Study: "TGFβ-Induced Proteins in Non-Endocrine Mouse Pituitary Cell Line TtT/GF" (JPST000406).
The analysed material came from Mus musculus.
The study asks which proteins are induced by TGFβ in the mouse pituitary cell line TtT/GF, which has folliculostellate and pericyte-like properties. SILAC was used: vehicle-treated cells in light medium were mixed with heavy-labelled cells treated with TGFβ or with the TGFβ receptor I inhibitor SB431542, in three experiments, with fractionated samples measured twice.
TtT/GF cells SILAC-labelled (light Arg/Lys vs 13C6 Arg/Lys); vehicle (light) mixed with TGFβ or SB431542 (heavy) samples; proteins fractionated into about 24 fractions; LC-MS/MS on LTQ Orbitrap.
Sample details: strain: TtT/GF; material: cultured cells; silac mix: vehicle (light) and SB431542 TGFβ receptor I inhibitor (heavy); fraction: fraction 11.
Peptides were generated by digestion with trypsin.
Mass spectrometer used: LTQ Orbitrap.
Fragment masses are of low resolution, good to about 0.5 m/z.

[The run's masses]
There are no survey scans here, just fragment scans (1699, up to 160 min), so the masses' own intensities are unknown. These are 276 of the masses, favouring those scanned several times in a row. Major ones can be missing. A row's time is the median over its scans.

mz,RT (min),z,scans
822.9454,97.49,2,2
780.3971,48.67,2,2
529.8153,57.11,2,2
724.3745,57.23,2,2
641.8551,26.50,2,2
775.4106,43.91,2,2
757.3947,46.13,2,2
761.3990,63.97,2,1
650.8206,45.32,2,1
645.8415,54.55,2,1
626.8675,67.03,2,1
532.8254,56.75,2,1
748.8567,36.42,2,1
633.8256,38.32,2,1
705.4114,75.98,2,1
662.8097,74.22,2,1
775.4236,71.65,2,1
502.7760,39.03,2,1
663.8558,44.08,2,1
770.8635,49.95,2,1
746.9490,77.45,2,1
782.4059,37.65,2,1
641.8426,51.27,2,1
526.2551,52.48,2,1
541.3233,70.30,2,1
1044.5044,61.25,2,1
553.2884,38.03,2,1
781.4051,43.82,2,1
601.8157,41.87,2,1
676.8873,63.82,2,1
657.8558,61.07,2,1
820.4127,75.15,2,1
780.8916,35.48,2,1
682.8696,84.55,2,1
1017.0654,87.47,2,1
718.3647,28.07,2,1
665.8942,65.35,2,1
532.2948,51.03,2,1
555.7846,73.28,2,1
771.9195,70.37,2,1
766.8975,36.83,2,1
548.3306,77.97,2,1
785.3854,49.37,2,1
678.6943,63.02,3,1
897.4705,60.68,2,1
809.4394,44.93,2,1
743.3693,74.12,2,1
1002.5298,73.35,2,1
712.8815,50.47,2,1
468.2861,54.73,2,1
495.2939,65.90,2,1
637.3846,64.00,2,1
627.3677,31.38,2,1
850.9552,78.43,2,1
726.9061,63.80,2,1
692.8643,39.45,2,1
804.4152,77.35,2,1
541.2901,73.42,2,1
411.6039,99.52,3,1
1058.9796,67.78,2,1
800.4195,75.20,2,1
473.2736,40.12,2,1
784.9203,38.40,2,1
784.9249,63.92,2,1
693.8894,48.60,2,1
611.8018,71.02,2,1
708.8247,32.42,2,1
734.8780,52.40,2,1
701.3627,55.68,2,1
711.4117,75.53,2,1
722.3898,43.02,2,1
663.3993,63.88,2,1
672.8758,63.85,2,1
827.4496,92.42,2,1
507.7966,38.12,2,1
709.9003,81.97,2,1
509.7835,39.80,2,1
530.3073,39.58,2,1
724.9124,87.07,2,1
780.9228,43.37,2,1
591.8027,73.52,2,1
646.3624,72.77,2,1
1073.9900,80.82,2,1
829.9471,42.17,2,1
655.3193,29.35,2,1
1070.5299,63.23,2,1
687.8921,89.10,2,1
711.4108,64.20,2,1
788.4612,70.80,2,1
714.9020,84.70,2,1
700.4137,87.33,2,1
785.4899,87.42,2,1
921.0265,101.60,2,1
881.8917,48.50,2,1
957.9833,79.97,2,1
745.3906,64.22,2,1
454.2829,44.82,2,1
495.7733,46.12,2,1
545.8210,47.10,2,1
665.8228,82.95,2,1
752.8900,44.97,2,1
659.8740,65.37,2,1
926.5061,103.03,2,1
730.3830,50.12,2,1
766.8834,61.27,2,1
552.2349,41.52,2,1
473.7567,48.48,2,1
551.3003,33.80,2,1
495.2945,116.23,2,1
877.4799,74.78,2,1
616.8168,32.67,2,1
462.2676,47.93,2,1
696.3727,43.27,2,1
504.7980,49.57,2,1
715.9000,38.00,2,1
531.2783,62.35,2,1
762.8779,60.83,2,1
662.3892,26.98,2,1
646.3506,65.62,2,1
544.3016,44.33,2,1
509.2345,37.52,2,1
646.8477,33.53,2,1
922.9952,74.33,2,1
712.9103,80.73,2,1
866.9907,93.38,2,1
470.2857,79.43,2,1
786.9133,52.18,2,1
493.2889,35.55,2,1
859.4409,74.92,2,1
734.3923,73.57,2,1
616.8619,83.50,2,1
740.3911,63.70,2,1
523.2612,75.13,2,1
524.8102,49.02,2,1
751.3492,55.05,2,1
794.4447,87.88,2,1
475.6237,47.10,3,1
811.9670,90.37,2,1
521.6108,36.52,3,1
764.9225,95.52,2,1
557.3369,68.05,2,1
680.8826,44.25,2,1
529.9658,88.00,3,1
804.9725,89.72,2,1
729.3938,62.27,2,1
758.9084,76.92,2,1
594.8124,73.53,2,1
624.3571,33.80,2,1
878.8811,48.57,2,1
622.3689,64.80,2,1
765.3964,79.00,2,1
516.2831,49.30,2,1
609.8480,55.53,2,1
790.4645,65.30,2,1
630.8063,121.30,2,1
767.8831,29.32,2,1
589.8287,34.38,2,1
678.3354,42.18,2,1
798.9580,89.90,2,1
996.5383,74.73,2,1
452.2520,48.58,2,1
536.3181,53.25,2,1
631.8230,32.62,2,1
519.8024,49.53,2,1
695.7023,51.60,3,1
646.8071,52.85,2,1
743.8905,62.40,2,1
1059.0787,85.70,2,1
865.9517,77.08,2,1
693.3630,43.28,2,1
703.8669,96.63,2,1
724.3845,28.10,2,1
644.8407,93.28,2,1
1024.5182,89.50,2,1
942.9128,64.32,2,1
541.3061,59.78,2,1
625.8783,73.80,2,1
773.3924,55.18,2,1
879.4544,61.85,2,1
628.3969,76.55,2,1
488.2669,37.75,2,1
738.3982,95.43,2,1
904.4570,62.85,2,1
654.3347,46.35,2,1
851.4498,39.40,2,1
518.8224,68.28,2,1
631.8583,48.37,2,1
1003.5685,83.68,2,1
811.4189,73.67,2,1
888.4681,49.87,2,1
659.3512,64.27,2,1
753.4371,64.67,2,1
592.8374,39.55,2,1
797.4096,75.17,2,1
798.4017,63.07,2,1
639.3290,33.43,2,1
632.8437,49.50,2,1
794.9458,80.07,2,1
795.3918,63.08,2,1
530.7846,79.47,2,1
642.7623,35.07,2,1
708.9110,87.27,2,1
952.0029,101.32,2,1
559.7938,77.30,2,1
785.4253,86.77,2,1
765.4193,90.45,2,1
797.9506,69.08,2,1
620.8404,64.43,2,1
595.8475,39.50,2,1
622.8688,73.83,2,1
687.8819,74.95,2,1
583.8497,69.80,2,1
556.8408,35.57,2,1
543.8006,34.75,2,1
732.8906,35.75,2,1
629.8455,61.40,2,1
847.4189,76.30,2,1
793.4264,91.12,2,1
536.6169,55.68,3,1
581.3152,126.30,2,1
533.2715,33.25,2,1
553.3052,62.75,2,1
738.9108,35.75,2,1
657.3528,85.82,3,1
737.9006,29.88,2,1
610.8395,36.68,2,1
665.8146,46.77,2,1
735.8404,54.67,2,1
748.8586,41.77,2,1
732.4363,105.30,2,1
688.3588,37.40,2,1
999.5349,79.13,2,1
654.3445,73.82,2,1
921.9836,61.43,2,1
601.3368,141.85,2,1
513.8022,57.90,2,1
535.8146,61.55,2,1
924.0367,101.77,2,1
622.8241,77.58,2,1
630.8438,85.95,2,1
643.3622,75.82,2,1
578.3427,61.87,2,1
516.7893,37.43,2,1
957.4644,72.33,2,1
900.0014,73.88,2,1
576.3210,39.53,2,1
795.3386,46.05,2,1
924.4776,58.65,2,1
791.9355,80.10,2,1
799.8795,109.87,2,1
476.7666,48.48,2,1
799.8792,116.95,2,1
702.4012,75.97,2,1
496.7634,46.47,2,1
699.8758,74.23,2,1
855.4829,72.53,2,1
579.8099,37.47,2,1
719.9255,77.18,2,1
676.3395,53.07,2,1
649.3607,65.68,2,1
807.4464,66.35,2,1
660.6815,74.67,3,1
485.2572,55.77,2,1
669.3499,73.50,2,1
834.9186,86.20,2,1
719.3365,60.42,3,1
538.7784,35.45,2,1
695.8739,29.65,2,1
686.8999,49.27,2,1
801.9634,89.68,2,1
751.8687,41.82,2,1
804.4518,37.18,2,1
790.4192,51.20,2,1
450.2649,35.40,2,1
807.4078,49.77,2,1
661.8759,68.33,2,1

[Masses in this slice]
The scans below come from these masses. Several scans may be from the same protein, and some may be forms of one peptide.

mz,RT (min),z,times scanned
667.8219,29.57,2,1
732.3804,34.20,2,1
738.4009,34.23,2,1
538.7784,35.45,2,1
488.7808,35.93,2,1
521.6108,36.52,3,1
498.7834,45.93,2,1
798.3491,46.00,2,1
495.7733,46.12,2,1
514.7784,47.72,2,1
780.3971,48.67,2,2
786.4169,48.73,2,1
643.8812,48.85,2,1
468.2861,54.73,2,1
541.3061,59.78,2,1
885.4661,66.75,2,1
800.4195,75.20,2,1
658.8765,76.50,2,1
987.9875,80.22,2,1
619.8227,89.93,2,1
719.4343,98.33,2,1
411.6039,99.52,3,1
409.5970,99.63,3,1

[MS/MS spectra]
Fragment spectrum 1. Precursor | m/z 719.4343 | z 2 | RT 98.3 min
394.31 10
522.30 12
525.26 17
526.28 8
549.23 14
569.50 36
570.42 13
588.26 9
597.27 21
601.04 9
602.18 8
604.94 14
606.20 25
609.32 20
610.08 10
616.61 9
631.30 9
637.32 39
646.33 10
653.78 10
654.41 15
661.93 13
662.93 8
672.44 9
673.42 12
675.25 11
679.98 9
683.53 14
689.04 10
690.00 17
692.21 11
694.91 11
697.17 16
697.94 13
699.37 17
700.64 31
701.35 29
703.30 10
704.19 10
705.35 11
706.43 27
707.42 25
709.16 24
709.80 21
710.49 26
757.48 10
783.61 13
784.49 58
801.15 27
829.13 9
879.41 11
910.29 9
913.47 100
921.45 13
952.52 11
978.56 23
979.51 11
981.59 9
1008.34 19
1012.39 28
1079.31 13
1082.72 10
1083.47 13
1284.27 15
What it could be:
1. ILQAVEFPFLVR(+6) - 99%
Source protein: cAMP-dependent protein kinase catalytic subunit beta (Prkacb, P68181)
Peak identities: 522.30 y4-H2O, 525.26 b5, 637.32 y5, 654.41 b6, 710.49 prec-H2O²⁺, 784.49 y6, 913.47 y7, 1012.39 y8, 1083.47 y9

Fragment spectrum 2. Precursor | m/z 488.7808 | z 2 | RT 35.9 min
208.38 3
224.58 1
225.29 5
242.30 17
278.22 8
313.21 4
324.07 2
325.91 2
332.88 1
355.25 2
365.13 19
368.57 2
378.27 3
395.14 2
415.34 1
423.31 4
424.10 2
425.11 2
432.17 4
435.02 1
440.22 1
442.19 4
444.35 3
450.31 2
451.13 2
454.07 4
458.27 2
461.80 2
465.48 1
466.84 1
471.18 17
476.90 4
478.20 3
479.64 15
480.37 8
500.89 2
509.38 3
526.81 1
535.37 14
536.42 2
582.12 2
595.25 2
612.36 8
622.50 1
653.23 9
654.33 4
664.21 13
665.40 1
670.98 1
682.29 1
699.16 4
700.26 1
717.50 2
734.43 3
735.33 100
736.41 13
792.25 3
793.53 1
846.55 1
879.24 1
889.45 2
What it could be:
1. LQAEGLSPR(+6) - 99%
Source protein: Carbonyl reductase [NADPH] 3 (Cbr3, Q8K354) (or a close relative)
Peak identities: 225.29 b2-NH3, 242.30 b2, 278.22 y2, 313.21 b3, 365.13 y3, 442.19 b4, 471.18 a5, 478.20 y4, 479.64 prec-H2O²⁺, 535.37 y5, 536.42 y5 iso1, 595.25 b6-NH3, 612.36 b6, 664.21 y6, 665.40 y6 iso1, 735.33 y7, 736.41 y7 iso1

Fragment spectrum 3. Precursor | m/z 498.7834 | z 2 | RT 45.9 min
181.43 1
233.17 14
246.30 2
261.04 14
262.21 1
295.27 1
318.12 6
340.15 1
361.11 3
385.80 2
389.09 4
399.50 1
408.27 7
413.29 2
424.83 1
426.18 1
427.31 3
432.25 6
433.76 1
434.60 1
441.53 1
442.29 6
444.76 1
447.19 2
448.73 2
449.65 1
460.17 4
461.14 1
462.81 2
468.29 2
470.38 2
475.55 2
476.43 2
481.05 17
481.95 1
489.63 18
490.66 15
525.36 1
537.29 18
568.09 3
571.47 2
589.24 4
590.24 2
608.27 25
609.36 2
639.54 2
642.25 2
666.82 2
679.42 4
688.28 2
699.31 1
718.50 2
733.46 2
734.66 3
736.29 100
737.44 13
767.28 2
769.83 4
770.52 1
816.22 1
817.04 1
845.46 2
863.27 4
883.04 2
What it could be:
1. LFGAAEVQR(+6) - 99%
Source protein: Spectrin alpha chain, non-erythrocytic 1 (Sptan1, P16546)
Peak identities: 233.17 a2, 261.04 b2, 318.12 b3, 361.11 a4, 389.09 b4, 408.27 y3, 432.25 a5, 460.17 b5, 461.14 b5 iso1, 489.63 prec-H2O²⁺, 537.29 y4, 589.24 b6, 608.27 y5, 609.36 y5 iso1, 679.42 y6, 688.28 b7, 736.29 y7, 737.44 y7 iso1

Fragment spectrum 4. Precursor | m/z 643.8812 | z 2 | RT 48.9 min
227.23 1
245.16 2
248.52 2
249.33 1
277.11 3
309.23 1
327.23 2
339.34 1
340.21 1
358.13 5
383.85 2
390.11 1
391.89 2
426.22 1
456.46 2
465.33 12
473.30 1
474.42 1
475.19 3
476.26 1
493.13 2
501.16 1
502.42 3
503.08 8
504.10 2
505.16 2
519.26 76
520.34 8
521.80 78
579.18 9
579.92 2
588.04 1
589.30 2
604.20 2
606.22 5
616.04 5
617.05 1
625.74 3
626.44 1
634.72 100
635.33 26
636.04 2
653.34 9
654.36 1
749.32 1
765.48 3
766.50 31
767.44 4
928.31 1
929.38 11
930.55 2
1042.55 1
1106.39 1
What it could be:
1. EDLYLK(+6)PIQR(+6) - 99%
Source protein: Elongation factor 2 (Eef2, P58252)
Peak identities: 245.16 b2, 358.13 b3, 383.85 y6²⁺, 465.33 y7²⁺, 502.42 y4-NH3, 503.08 b4-H2O, 504.10 b4-H2O iso1, 519.26 y4, 520.34 y4 iso1, 521.80 y8²⁺, 579.18 y9²⁺, 606.22 a5, 634.72 prec-H2O²⁺, 653.34 y5, 654.36 y5 iso1, 766.50 y6, 767.44 y6 iso1, 929.38 y7, 930.55 y7 iso1

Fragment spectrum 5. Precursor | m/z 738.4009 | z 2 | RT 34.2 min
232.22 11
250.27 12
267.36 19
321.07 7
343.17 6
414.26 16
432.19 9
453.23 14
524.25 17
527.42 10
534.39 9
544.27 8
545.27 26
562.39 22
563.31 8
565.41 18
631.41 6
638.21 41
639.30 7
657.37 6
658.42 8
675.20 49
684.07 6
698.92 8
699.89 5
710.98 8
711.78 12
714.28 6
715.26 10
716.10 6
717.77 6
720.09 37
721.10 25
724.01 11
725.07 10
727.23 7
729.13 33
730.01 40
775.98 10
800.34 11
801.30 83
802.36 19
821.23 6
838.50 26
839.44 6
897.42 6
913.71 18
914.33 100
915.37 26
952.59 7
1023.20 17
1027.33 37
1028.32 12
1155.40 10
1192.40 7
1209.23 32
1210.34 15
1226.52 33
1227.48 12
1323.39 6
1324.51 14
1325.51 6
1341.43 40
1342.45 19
What it could be:
1. K(+6)DAQILYNAGENK(+6) - 99%
Source protein: Annexin A3 (Anxa3, O35639)
Peak identities: 232.22 b2-H2O, 250.27 b2, 321.07 b3, 432.19 b4-NH3, 453.23 y4, 524.25 y5, 544.27 b5-H2O, 545.27 b5-NH3, 562.39 b5, 563.31 b5 iso1, 638.21 y6, 639.30 y6 iso1, 657.37 b6-H2O, 658.42 b6-NH3, 675.20 b6, 729.13 prec-H2O²⁺, 801.30 y7, 802.36 y7 iso1, 821.23 b7-NH3, 838.50 b7, 839.44 b7 iso1, 897.42 y8-NH3, 914.33 y8, 915.37 y8 iso1, 952.59 b8, 1023.20 b9, 1027.33 y9, 1028.32 y9 iso1, 1155.40 y10, 1192.40 b11-NH3, 1226.52 y11, 1227.48 y11 iso1, 1324.51 y12-NH3, 1325.51 y12-NH3 iso1, 1341.43 y12, 1342.45 y12 iso1

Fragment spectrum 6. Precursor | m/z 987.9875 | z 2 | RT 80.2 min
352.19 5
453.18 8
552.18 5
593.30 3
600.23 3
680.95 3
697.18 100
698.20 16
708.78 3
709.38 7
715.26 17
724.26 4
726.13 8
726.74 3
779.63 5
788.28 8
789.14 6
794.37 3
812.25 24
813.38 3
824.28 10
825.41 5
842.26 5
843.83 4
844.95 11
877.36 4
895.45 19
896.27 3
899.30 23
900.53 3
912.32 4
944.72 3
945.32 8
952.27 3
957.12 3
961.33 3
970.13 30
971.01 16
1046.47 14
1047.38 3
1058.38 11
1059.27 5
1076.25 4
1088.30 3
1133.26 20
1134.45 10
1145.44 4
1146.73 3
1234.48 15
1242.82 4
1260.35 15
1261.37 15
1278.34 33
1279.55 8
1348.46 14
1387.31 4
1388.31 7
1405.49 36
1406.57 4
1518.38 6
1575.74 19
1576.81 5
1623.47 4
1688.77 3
What it could be:
1. GQTLGLGNTSFSDPFTGGGR(+6) - 99%
Source protein: Phospholipase A-2-activating protein (Plaa, P27612)
Peak identities: 352.19 y4, 453.18 y5, 552.18 b6-H2O, 600.23 y6, 697.18 y7, 698.20 y7 iso1, 724.26 b8-NH3, 788.28 y16²⁺, 794.37 y8-H2O, 812.25 y8, 813.38 y8 iso1, 824.28 b9-H2O, 842.26 b9, 844.95 y17²⁺, 895.45 y18²⁺, 899.30 y9, 912.32 b10-NH3, 1046.47 y10, 1047.38 y10 iso1, 1058.38 b11-H2O, 1076.25 b11, 1133.26 y11, 1134.45 y11 iso1, 1145.44 b12-H2O, 1234.48 y12, 1260.35 b13-H2O, 1261.37 b13-NH3, 1278.34 b13, 1348.46 y13, 1405.49 y14, 1406.57 y14 iso1, 1575.74 y16, 1576.81 y16 iso1, 1623.47 b16, 1688.77 y17

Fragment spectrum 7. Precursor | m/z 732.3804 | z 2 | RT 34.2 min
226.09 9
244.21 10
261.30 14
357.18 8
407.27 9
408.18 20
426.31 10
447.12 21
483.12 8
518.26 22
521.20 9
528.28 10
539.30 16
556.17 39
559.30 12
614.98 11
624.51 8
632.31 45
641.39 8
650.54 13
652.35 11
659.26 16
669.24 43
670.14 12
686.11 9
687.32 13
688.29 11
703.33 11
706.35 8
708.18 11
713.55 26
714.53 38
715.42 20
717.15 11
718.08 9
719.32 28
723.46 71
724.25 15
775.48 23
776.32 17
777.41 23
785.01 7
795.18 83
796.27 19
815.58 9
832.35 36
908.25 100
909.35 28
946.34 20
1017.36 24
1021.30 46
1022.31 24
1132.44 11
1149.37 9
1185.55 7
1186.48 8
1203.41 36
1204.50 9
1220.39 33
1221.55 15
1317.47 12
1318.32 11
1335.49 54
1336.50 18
What it could be:
1. KDAQILYNAGENK - 99%
Source protein: Annexin A3 (Anxa3, O35639)
Peak identities: 447.12 y4, 556.17 b5, 632.31 y6, 641.39 a6, 659.26 b12²⁺ or y12-H2O²⁺, 669.24 b6, 670.14 b6 iso1, 723.46 prec-H2O²⁺, 795.18 y7, 796.27 y7 iso1, 832.35 b7, 908.25 y8, 909.35 y8 iso1, 946.34 b8, 1017.36 b9, 1021.30 y9, 1022.31 y9 iso1, 1132.44 y10-NH3, 1149.37 y10, 1185.55 b11-H2O, 1186.48 b11-NH3, 1203.41 b11, 1204.50 b11 iso1, 1220.39 y11, 1221.55 y11 iso1, 1317.47 b12, 1318.32 b12 iso1, 1335.49 y12, 1336.50 y12 iso1

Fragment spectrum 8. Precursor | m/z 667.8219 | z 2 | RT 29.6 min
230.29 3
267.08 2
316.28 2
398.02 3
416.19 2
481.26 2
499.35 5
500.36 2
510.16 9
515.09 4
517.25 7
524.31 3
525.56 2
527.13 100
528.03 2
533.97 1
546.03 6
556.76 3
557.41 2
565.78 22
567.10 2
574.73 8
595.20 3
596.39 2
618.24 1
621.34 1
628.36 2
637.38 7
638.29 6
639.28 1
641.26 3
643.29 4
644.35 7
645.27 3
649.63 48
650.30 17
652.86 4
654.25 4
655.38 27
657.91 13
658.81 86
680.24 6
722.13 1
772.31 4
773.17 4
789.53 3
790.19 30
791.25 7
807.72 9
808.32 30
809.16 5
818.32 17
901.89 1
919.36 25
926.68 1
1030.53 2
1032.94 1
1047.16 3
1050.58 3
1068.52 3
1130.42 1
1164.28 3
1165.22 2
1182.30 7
What it could be:
1. ADTQTYQPYNK(+6) - 99%
Source protein: Enhancer of rudimentary homolog (Erh, P84089)
Peak identities: 267.08 y2, 398.02 b4-H2O, 416.19 b4, 510.16 y4-NH3, 517.25 b5, 524.31 y8²⁺, 527.13 y4, 528.03 y4 iso1, 565.78 y9-H2O²⁺, 574.73 y9²⁺, 637.38 y5-H2O, 655.38 y5, 658.81 prec-H2O²⁺, 680.24 b6, 790.19 b7-H2O, 808.32 b7, 809.16 b7 iso1, 818.32 y6, 919.36 y7, 1068.52 b9, 1164.28 b10-H2O, 1165.22 b10-H2O iso1, 1182.30 b10

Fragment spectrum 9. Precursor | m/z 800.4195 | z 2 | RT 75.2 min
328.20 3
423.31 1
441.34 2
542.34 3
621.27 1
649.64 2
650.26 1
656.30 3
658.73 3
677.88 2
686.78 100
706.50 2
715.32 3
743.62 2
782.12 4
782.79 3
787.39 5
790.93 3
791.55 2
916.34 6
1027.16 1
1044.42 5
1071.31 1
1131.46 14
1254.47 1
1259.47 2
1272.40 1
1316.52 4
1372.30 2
What it could be:
1. LGIGQSQEMNTLFR(+6) - 99%
Source protein: La-related protein 1 (Larp1, Q6ZQ58)
Peak identities: 328.20 y2, 542.34 y4, 656.30 y5, 658.73 y11²⁺, 715.32 y12²⁺, 787.39 y6, 791.55 prec-H2O²⁺, 1044.42 y8, 1131.46 y9, 1316.52 y11

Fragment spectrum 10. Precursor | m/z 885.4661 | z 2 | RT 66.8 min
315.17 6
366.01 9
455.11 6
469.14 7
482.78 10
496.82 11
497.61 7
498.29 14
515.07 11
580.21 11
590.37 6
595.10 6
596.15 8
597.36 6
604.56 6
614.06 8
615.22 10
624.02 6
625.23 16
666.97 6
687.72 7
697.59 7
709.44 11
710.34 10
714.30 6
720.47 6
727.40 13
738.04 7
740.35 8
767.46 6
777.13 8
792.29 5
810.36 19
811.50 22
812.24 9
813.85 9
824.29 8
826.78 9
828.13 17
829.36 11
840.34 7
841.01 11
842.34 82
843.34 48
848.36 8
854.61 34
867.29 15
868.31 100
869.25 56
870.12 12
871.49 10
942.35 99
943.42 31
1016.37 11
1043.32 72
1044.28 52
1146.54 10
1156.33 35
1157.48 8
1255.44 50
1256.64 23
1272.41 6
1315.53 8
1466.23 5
What it could be:
1. EANSIVITPGYGLC(cam)AAK(+6) - 90%
Source protein: NAD(P) transhydrogenase, mitochondrial (Nnt, Q61941)
Peak identities: 315.17 b3, 455.11 y4, 515.07 b5, 596.15 b6-H2O, 614.06 b6, 625.23 y6, 727.40 b7, 810.36 b8-H2O, 828.13 b8, 942.35 y9, 943.42 y9 iso1, 1043.32 y10, 1044.28 y10 iso1, 1156.33 y11, 1157.48 y11 iso1, 1255.44 y12, 1315.53 b13

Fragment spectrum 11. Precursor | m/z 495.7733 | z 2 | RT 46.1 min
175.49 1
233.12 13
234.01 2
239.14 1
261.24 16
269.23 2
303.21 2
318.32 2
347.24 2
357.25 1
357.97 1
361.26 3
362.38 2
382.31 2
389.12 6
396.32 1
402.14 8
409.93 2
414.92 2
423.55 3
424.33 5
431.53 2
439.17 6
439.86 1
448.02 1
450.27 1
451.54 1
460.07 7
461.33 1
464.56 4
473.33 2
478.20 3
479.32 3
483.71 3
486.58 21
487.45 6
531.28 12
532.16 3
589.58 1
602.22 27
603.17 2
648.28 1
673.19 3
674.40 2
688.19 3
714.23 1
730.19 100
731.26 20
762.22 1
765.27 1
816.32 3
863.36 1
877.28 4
Compared with scan 3, the neutral mass is about 6.02 Da lighter. Shared peaks include scan 3's b2, b4, b5 and b7. Moved by the same mass: that scan's y3 to 402.14, y4 to 531.28, y5 to 602.22, y6 to 673.19, y7 to 730.19.
What it could be:
1. LFGAAEVQR - 99%
Source protein: Spectrin alpha chain, non-erythrocytic 1 (Sptan1, P16546)
Peak identities: 233.12 a2, 261.24 b2, 303.21 y2, 389.12 b4, 402.14 y3, 439.17 y8²⁺, 460.07 b5, 486.58 prec-H2O²⁺, 531.28 y4, 532.16 y4 iso1, 602.22 y5, 603.17 y5 iso1, 673.19 y6, 688.19 b7, 730.19 y7, 731.26 y7 iso1, 816.32 b8, 877.28 y8

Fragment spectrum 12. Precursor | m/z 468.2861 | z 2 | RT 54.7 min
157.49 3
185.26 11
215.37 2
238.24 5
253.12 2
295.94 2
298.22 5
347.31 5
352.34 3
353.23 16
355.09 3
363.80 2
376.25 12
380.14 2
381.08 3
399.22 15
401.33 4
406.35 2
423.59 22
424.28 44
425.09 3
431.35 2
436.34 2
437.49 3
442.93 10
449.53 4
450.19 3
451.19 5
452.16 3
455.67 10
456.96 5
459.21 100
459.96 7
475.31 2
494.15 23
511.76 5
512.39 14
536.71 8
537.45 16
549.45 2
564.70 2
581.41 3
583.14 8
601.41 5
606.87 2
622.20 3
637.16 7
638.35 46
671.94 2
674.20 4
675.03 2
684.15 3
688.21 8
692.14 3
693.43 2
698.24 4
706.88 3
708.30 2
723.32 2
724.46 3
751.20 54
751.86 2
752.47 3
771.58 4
What it could be:
1. ALLTLADGR(+6) - 99%
Source protein: Annexin A3 (Anxa3, O35639)
Peak identities: 185.26 b2, 238.24 y2, 298.22 b3, 353.23 y3, 376.25 y7²⁺, 399.22 b4, 424.28 y4, 425.09 y4 iso1, 459.21 prec-H2O²⁺, 512.39 b5, 537.45 y5, 638.35 y6

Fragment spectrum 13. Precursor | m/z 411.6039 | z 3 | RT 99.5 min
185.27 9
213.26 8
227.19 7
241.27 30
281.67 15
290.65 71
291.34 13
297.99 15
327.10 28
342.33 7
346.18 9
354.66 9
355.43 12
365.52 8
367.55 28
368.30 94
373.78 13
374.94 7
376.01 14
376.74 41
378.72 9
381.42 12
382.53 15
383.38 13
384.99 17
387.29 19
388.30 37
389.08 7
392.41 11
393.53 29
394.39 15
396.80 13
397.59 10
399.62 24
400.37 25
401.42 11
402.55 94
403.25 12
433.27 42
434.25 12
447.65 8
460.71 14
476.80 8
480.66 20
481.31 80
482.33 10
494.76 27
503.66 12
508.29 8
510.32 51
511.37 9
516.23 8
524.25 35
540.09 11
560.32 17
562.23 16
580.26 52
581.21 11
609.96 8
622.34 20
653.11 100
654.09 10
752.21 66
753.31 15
What it could be:
1. LIALLEVLSQK(+6) - 99%
Source protein: Filamin-A (Flna, Q8BTM8) (or a close relative)
Peak identities: 227.19 b2, 241.27 y4²⁺, 290.65 y5²⁺, 297.99 b3, 327.10 b6²⁺, 355.43 y6²⁺, 368.30 y3, 376.74 b7²⁺, 433.27 b8²⁺, 476.80 b9²⁺, 481.31 y4, 482.33 y4 iso1, 503.66 y9²⁺, 524.25 b5, 560.32 y10²⁺, 580.26 y5, 581.21 y5 iso1, 752.21 b7, 753.31 b7 iso1

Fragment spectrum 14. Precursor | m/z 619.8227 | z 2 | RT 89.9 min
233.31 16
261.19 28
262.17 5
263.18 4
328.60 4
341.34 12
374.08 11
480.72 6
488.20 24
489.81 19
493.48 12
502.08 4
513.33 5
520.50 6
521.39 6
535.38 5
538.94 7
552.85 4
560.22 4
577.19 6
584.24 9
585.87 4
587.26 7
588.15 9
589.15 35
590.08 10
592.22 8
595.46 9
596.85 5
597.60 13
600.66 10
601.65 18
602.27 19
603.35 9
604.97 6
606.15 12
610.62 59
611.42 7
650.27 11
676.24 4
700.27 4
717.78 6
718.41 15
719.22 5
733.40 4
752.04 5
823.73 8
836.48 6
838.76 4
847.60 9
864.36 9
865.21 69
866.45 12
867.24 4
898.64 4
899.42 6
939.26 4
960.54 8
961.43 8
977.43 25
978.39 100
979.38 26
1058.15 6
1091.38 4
What it could be:
1. LFIFETFC(cam)R(+6) - 99%
Source protein: Eukaryotic translation initiation factor 3 subunit E (Eif3e, P60229)
Peak identities: 261.19 b2, 341.34 y2, 374.08 b3, 488.20 y3, 489.81 y7²⁺, 589.15 y4, 590.08 y4 iso1, 610.62 prec-H2O²⁺, 650.27 b5, 700.27 y5-H2O, 718.41 y5, 719.22 y5 iso1, 733.40 b6-H2O, 865.21 y6, 978.39 y7, 979.38 y7 iso1

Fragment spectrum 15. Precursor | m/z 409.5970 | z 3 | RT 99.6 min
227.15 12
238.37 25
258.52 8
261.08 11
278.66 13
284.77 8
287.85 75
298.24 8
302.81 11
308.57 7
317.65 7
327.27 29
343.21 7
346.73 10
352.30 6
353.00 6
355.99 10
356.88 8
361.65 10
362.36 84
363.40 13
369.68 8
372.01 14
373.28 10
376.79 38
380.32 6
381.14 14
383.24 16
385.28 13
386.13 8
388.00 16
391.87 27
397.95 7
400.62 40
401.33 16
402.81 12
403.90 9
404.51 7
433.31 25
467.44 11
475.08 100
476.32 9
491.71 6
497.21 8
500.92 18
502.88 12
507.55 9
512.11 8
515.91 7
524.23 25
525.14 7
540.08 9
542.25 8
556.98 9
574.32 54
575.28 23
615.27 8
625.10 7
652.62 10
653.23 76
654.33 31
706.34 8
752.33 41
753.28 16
Against scan 13, this peptide measures about 6.02 Da lighter. The peaks in common include scan 13's b2, b3, b5, b6²⁺, b7, b7²⁺ and b8²⁺. Moved by the same mass, divided by the ion's charge: scan 13's y3 to 362.36, y4 to 475.08, y5 to 574.32, y5²⁺ to 287.85, y6²⁺ to 352.30.
What it could be:
1. LIALLEVLSQK - 99%
Source protein: Filamin-A (Flna, Q8BTM8) (or a close relative)
Peak identities: 227.15 b2, 287.85 y5²⁺, 298.24 b3, 327.27 b6²⁺, 352.30 y6²⁺, 362.36 y3, 363.40 y3 iso1, 376.79 b7²⁺, 433.31 b8²⁺, 475.08 y4, 500.92 y9²⁺, 524.23 b5, 525.14 b5 iso1, 574.32 y5, 575.28 y5 iso1, 653.23 b6, 654.33 b6 iso1, 752.33 b7, 753.28 b7 iso1

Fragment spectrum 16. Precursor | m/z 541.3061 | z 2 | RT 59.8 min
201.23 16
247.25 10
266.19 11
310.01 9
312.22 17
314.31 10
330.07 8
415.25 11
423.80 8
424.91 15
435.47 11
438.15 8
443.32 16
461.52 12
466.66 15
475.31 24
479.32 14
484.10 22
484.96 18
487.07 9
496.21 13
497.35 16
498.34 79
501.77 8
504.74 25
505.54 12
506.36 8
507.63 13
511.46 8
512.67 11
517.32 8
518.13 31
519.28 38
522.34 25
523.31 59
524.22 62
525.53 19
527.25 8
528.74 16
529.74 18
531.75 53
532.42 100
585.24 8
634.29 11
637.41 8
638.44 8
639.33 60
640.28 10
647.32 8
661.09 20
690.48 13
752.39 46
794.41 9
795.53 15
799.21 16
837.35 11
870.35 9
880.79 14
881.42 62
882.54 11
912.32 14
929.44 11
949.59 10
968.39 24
What it could be:
1. LSELC(cam)NVLK(+6) - 99%
Source protein: Importin-4 (Ipo4, Q8VI75)
Peak identities: 201.23 b2, 266.19 y2, 312.22 b3-H2O, 330.07 b3, 443.32 b4, 479.32 y4, 532.42 prec-H2O²⁺, 585.24 b5-H2O, 639.33 y5, 640.28 y5 iso1, 752.39 y6, 881.42 y7, 882.54 y7 iso1, 929.44 b8, 968.39 y8

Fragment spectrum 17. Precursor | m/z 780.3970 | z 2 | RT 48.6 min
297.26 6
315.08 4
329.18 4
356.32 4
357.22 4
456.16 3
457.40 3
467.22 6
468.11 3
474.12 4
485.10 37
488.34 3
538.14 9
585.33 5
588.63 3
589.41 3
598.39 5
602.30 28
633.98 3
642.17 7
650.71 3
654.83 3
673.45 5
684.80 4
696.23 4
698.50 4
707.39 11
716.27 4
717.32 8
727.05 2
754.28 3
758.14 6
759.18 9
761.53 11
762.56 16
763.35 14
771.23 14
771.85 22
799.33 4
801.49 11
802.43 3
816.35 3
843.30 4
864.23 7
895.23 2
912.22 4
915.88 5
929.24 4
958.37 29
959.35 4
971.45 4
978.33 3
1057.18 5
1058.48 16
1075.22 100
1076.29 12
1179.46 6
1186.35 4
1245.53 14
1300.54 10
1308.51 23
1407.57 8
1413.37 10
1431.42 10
What it could be:
1. KGEGLPNFDNNNIK - 99%
Source protein: DnaJ homolog subfamily B member 11 (Dnajb11, Q99KV1)
Peak identities: 315.08 b3, 467.22 b5-H2O, 485.10 b5, 488.34 y4, 538.14 y9²⁺, 602.30 y5, 696.23 b7, 707.39 b13²⁺ or y13-H2O²⁺, 716.27 y13²⁺, 717.32 y6, 771.23 prec-H2O²⁺, 843.30 b8, 864.23 y7, 958.37 b9, 959.35 b9 iso1, 978.33 y8, 1058.48 y9-NH3, 1075.22 y9, 1076.29 y9 iso1, 1186.35 b11, 1245.53 y11, 1300.54 b12, 1413.37 b13, 1431.42 y13

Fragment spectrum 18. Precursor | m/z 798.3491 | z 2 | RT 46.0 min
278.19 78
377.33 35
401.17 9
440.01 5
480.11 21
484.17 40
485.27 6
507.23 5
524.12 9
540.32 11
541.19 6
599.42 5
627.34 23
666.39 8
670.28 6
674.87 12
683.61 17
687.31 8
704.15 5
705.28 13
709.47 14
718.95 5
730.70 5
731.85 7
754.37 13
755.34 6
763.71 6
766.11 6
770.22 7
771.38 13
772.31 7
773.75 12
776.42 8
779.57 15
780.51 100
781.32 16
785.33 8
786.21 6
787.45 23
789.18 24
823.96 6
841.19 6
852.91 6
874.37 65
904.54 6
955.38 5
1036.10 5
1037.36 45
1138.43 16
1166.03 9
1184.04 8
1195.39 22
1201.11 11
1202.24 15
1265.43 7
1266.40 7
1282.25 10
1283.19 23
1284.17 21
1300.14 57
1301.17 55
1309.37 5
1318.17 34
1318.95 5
What it could be:
1. DNGNGTYSC(cam)SYVPR(+6) - 99%
Source protein: Filamin-A (Flna, Q8BTM8)
Peak identities: 278.19 y2, 377.33 y3, 401.17 b4, 440.01 b5-H2O, 540.32 y4, 627.34 y5, 674.87 y12-H2O²⁺, 704.15 b7-H2O, 705.28 b7-NH3, 770.22 y6-NH3, 787.45 y6, 789.18 prec-H2O²⁺, 874.37 y7, 1037.36 y8, 1138.43 y9, 1195.39 y10, 1202.24 b11-NH3, 1309.37 y11, 1318.17 b12

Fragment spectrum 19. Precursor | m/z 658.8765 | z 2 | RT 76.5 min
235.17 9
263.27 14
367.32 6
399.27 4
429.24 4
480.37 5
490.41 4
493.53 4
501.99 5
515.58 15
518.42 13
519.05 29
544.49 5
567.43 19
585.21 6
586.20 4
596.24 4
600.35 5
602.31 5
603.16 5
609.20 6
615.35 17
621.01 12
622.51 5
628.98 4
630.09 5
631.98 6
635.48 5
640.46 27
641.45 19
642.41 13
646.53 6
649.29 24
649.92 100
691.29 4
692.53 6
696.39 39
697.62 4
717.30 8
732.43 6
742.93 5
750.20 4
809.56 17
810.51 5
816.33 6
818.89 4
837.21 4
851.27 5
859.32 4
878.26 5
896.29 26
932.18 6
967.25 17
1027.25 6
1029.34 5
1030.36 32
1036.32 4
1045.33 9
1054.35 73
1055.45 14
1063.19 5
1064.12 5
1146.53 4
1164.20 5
What it could be:
1. VYSASLESLLTK(+6) - 99%
Source protein: Myb-binding protein 1A (Mybbp1a, Q7TPV4)
Peak identities: 235.17 a2, 263.27 b2, 367.32 y3, 480.37 y4, 519.05 y10-H2O²⁺, 567.43 y5, 603.16 b6-H2O, 649.92 prec-H2O²⁺, 696.39 y6, 732.43 b7-H2O, 750.20 b7, 809.56 y7, 810.51 y7 iso1, 896.29 y8, 1054.35 y10, 1055.45 y10 iso1, 1146.53 b11-H2O

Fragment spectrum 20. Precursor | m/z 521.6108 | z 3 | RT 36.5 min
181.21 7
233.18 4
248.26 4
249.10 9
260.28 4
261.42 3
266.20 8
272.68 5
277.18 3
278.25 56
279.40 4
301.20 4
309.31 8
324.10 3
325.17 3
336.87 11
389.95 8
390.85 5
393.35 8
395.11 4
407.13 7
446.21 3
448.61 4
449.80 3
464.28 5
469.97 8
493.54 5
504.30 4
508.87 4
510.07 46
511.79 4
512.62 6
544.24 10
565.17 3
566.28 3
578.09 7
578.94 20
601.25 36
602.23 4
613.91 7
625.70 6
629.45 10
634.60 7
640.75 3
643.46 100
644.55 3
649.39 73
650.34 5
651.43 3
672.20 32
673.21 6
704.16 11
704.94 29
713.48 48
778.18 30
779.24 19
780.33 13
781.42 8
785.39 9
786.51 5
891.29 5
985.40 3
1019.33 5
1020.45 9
What it could be:
1. HQALQAEIAGHEPR(+6) - 99%
Source protein: Spectrin alpha chain, non-erythrocytic 1 (Sptan1, P16546)
Peak identities: 181.21 y1, 249.10 b2-NH3, 266.20 b2, 278.25 y2, 336.87 y6²⁺ or b3, 389.95 b7²⁺, 393.35 y7²⁺, 407.13 y3, 446.21 b8²⁺, 510.07 b10²⁺, 544.24 y4, 578.94 b11²⁺, 601.25 y5, 602.23 y5 iso1, 613.91 y11²⁺, 643.46 b12²⁺, 649.39 b6 or y12²⁺, 672.20 y6, 673.21 y6 iso1, 713.48 y13²⁺, 778.18 b7, 779.24 b7 iso1, 785.39 y7, 786.51 y7 iso1, 891.29 b8, 985.40 y9

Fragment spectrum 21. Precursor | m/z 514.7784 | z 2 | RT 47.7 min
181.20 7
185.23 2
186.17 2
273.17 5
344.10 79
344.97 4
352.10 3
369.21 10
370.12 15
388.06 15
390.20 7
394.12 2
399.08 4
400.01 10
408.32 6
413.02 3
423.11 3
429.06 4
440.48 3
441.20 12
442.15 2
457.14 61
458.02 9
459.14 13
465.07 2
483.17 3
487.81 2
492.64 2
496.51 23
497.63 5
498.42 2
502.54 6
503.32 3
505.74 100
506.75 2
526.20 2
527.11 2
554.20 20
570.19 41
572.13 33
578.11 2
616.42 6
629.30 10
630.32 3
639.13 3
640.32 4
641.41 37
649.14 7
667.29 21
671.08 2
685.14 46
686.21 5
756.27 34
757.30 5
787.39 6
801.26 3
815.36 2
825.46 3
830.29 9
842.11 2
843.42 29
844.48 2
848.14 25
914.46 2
What it could be:
1. GGASDALLYR(+6) - 99%
Source protein: Cytochrome c oxidase subunit 7A2, mitochondrial (Cox7a2, P48771)
Peak identities: 181.20 y1, 273.17 b4, 344.10 y2, 370.12 b5-H2O, 388.06 b5, 441.20 b6-H2O, 442.15 b6-H2O iso1, 457.14 y3, 458.02 y3 iso1, 459.14 b6, 505.74 prec-H2O²⁺, 554.20 b7-H2O, 570.19 y4, 572.13 b7, 641.41 y5, 667.29 b8-H2O, 685.14 b8, 686.21 b8 iso1, 756.27 y6, 757.30 y6 iso1, 825.46 y7-H2O, 830.29 b9-H2O, 843.42 y7, 844.48 y7 iso1, 848.14 b9

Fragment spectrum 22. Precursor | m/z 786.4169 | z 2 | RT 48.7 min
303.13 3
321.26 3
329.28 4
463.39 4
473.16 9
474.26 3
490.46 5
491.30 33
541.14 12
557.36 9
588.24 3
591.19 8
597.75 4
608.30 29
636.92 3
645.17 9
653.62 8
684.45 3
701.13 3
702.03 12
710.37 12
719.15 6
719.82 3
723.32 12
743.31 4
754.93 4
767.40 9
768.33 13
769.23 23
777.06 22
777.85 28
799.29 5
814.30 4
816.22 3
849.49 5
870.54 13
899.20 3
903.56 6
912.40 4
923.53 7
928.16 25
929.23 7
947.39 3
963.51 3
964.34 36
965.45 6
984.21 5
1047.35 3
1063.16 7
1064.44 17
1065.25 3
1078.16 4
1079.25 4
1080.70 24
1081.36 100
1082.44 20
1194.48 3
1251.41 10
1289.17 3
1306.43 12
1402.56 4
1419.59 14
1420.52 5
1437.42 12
What it could be:
1. K(+6)GEGLPNFDNNNIK(+6) - 99%
Source protein: DnaJ homolog subfamily B member 11 (Dnajb11, Q99KV1)
Peak identities: 303.13 b3-H2O, 473.16 b5-H2O, 491.30 b5, 541.14 y9²⁺, 588.24 b6, 591.19 y5-NH3, 597.75 y10²⁺, 608.30 y5, 653.62 b12²⁺, 710.37 b13²⁺ or y13-H2O²⁺, 723.32 y6, 777.06 prec-H2O²⁺, 849.49 b8, 870.54 y7, 947.39 b9-NH3, 964.34 b9, 965.45 b9 iso1, 984.21 y8, 1064.44 y9-NH3, 1065.25 y9-NH3 iso1, 1081.36 y9, 1082.44 y9 iso1, 1194.48 y10, 1251.41 y11, 1306.43 b12, 1402.56 b13-NH3, 1419.59 b13, 1437.42 y13

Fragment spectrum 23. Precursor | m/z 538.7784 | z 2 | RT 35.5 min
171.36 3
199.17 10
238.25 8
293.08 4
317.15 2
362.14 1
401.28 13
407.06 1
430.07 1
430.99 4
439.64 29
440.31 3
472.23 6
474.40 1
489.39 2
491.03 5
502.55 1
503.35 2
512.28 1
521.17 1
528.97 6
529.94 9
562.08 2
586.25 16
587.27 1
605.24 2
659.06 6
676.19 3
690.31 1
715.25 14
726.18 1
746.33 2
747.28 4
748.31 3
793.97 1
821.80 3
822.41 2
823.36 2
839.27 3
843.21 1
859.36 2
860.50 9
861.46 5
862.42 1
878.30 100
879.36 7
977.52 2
What it could be:
1. VVYENAYGR(+6) - 99%
Source protein: Thioredoxin reductase 1, cytoplasmic (Txnrd1, Q9JMH6)
Peak identities: 199.17 b2, 238.25 y2, 401.28 y3, 439.64 y7²⁺, 472.23 y4, 489.39 y8²⁺, 491.03 b4, 529.94 prec-H2O²⁺, 586.25 y5, 676.19 b6, 715.25 y6, 822.41 b7-NH3, 839.27 b7, 860.50 y7-H2O, 878.30 y7

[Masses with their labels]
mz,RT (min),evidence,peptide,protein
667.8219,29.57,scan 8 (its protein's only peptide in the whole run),ADTQTYQPYNK(+6),Erh (rests on one peptide)
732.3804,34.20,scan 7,KDAQILYNAGENK,Anxa3
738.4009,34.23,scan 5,K(+6)DAQILYNAGENK(+6),Anxa3
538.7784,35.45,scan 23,VVYENAYGR(+6),Txnrd1
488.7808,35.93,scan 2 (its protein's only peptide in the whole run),LQAEGLSPR(+6),Cbr3 (or a close relative) (rests on one peptide)
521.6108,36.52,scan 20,HQALQAEIAGHEPR(+6),Sptan1
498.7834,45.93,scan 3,LFGAAEVQR(+6),Sptan1
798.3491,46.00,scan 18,DNGNGTYSC(cam)SYVPR(+6),Flna
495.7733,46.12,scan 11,LFGAAEVQR,Sptan1
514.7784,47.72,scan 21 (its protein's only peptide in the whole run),GGASDALLYR(+6),Cox7a2 (rests on one peptide)
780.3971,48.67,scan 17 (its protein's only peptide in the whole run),KGEGLPNFDNNNIK,Dnajb11 (rests on one peptide)
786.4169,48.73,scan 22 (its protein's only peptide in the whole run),K(+6)GEGLPNFDNNNIK(+6),Dnajb11 (rests on one peptide)
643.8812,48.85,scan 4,EDLYLK(+6)PIQR(+6),Eef2
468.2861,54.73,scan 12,ALLTLADGR(+6),Anxa3
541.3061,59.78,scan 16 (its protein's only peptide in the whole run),LSELC(cam)NVLK(+6),Ipo4 (rests on one peptide)
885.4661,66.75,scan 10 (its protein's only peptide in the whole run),EANSIVITPGYGLC(cam)AAK(+6),Nnt (rests on one peptide)
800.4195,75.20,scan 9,LGIGQSQEMNTLFR(+6),Larp1
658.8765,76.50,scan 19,VYSASLESLLTK(+6),Mybbp1a
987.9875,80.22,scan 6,GQTLGLGNTSFSDPFTGGGR(+6),Plaa
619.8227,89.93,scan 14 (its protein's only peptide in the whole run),LFIFETFC(cam)R(+6),Eif3e (rests on one peptide)
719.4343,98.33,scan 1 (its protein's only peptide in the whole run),ILQAVEFPFLVR(+6),Prkacb (rests on one peptide)
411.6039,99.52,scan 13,LIALLEVLSQK(+6),Flna (or a close relative)
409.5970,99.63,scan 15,LIALLEVLSQK,Flna (or a close relative)

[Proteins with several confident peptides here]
- Scans 3, 11 and 20: 2 peptides of Spectrin alpha chain, non-erythrocytic 1 (Sptan1, P16546). These scans cover residues 251-259 and 826-839 of its 2472 residues.
- Scans 5, 7 and 12: 2 peptides of Annexin A3 (Anxa3, O35639). These scans cover residues 155-163 and 177-189 of its 323 residues.
- Scans 13, 15 and 18: 2 peptides of Filamin-A (Flna, Q8BTM8). These scans cover residues 77-87 and 725-738 of its 2647 residues. 1 of the peptides could also come from a close relative.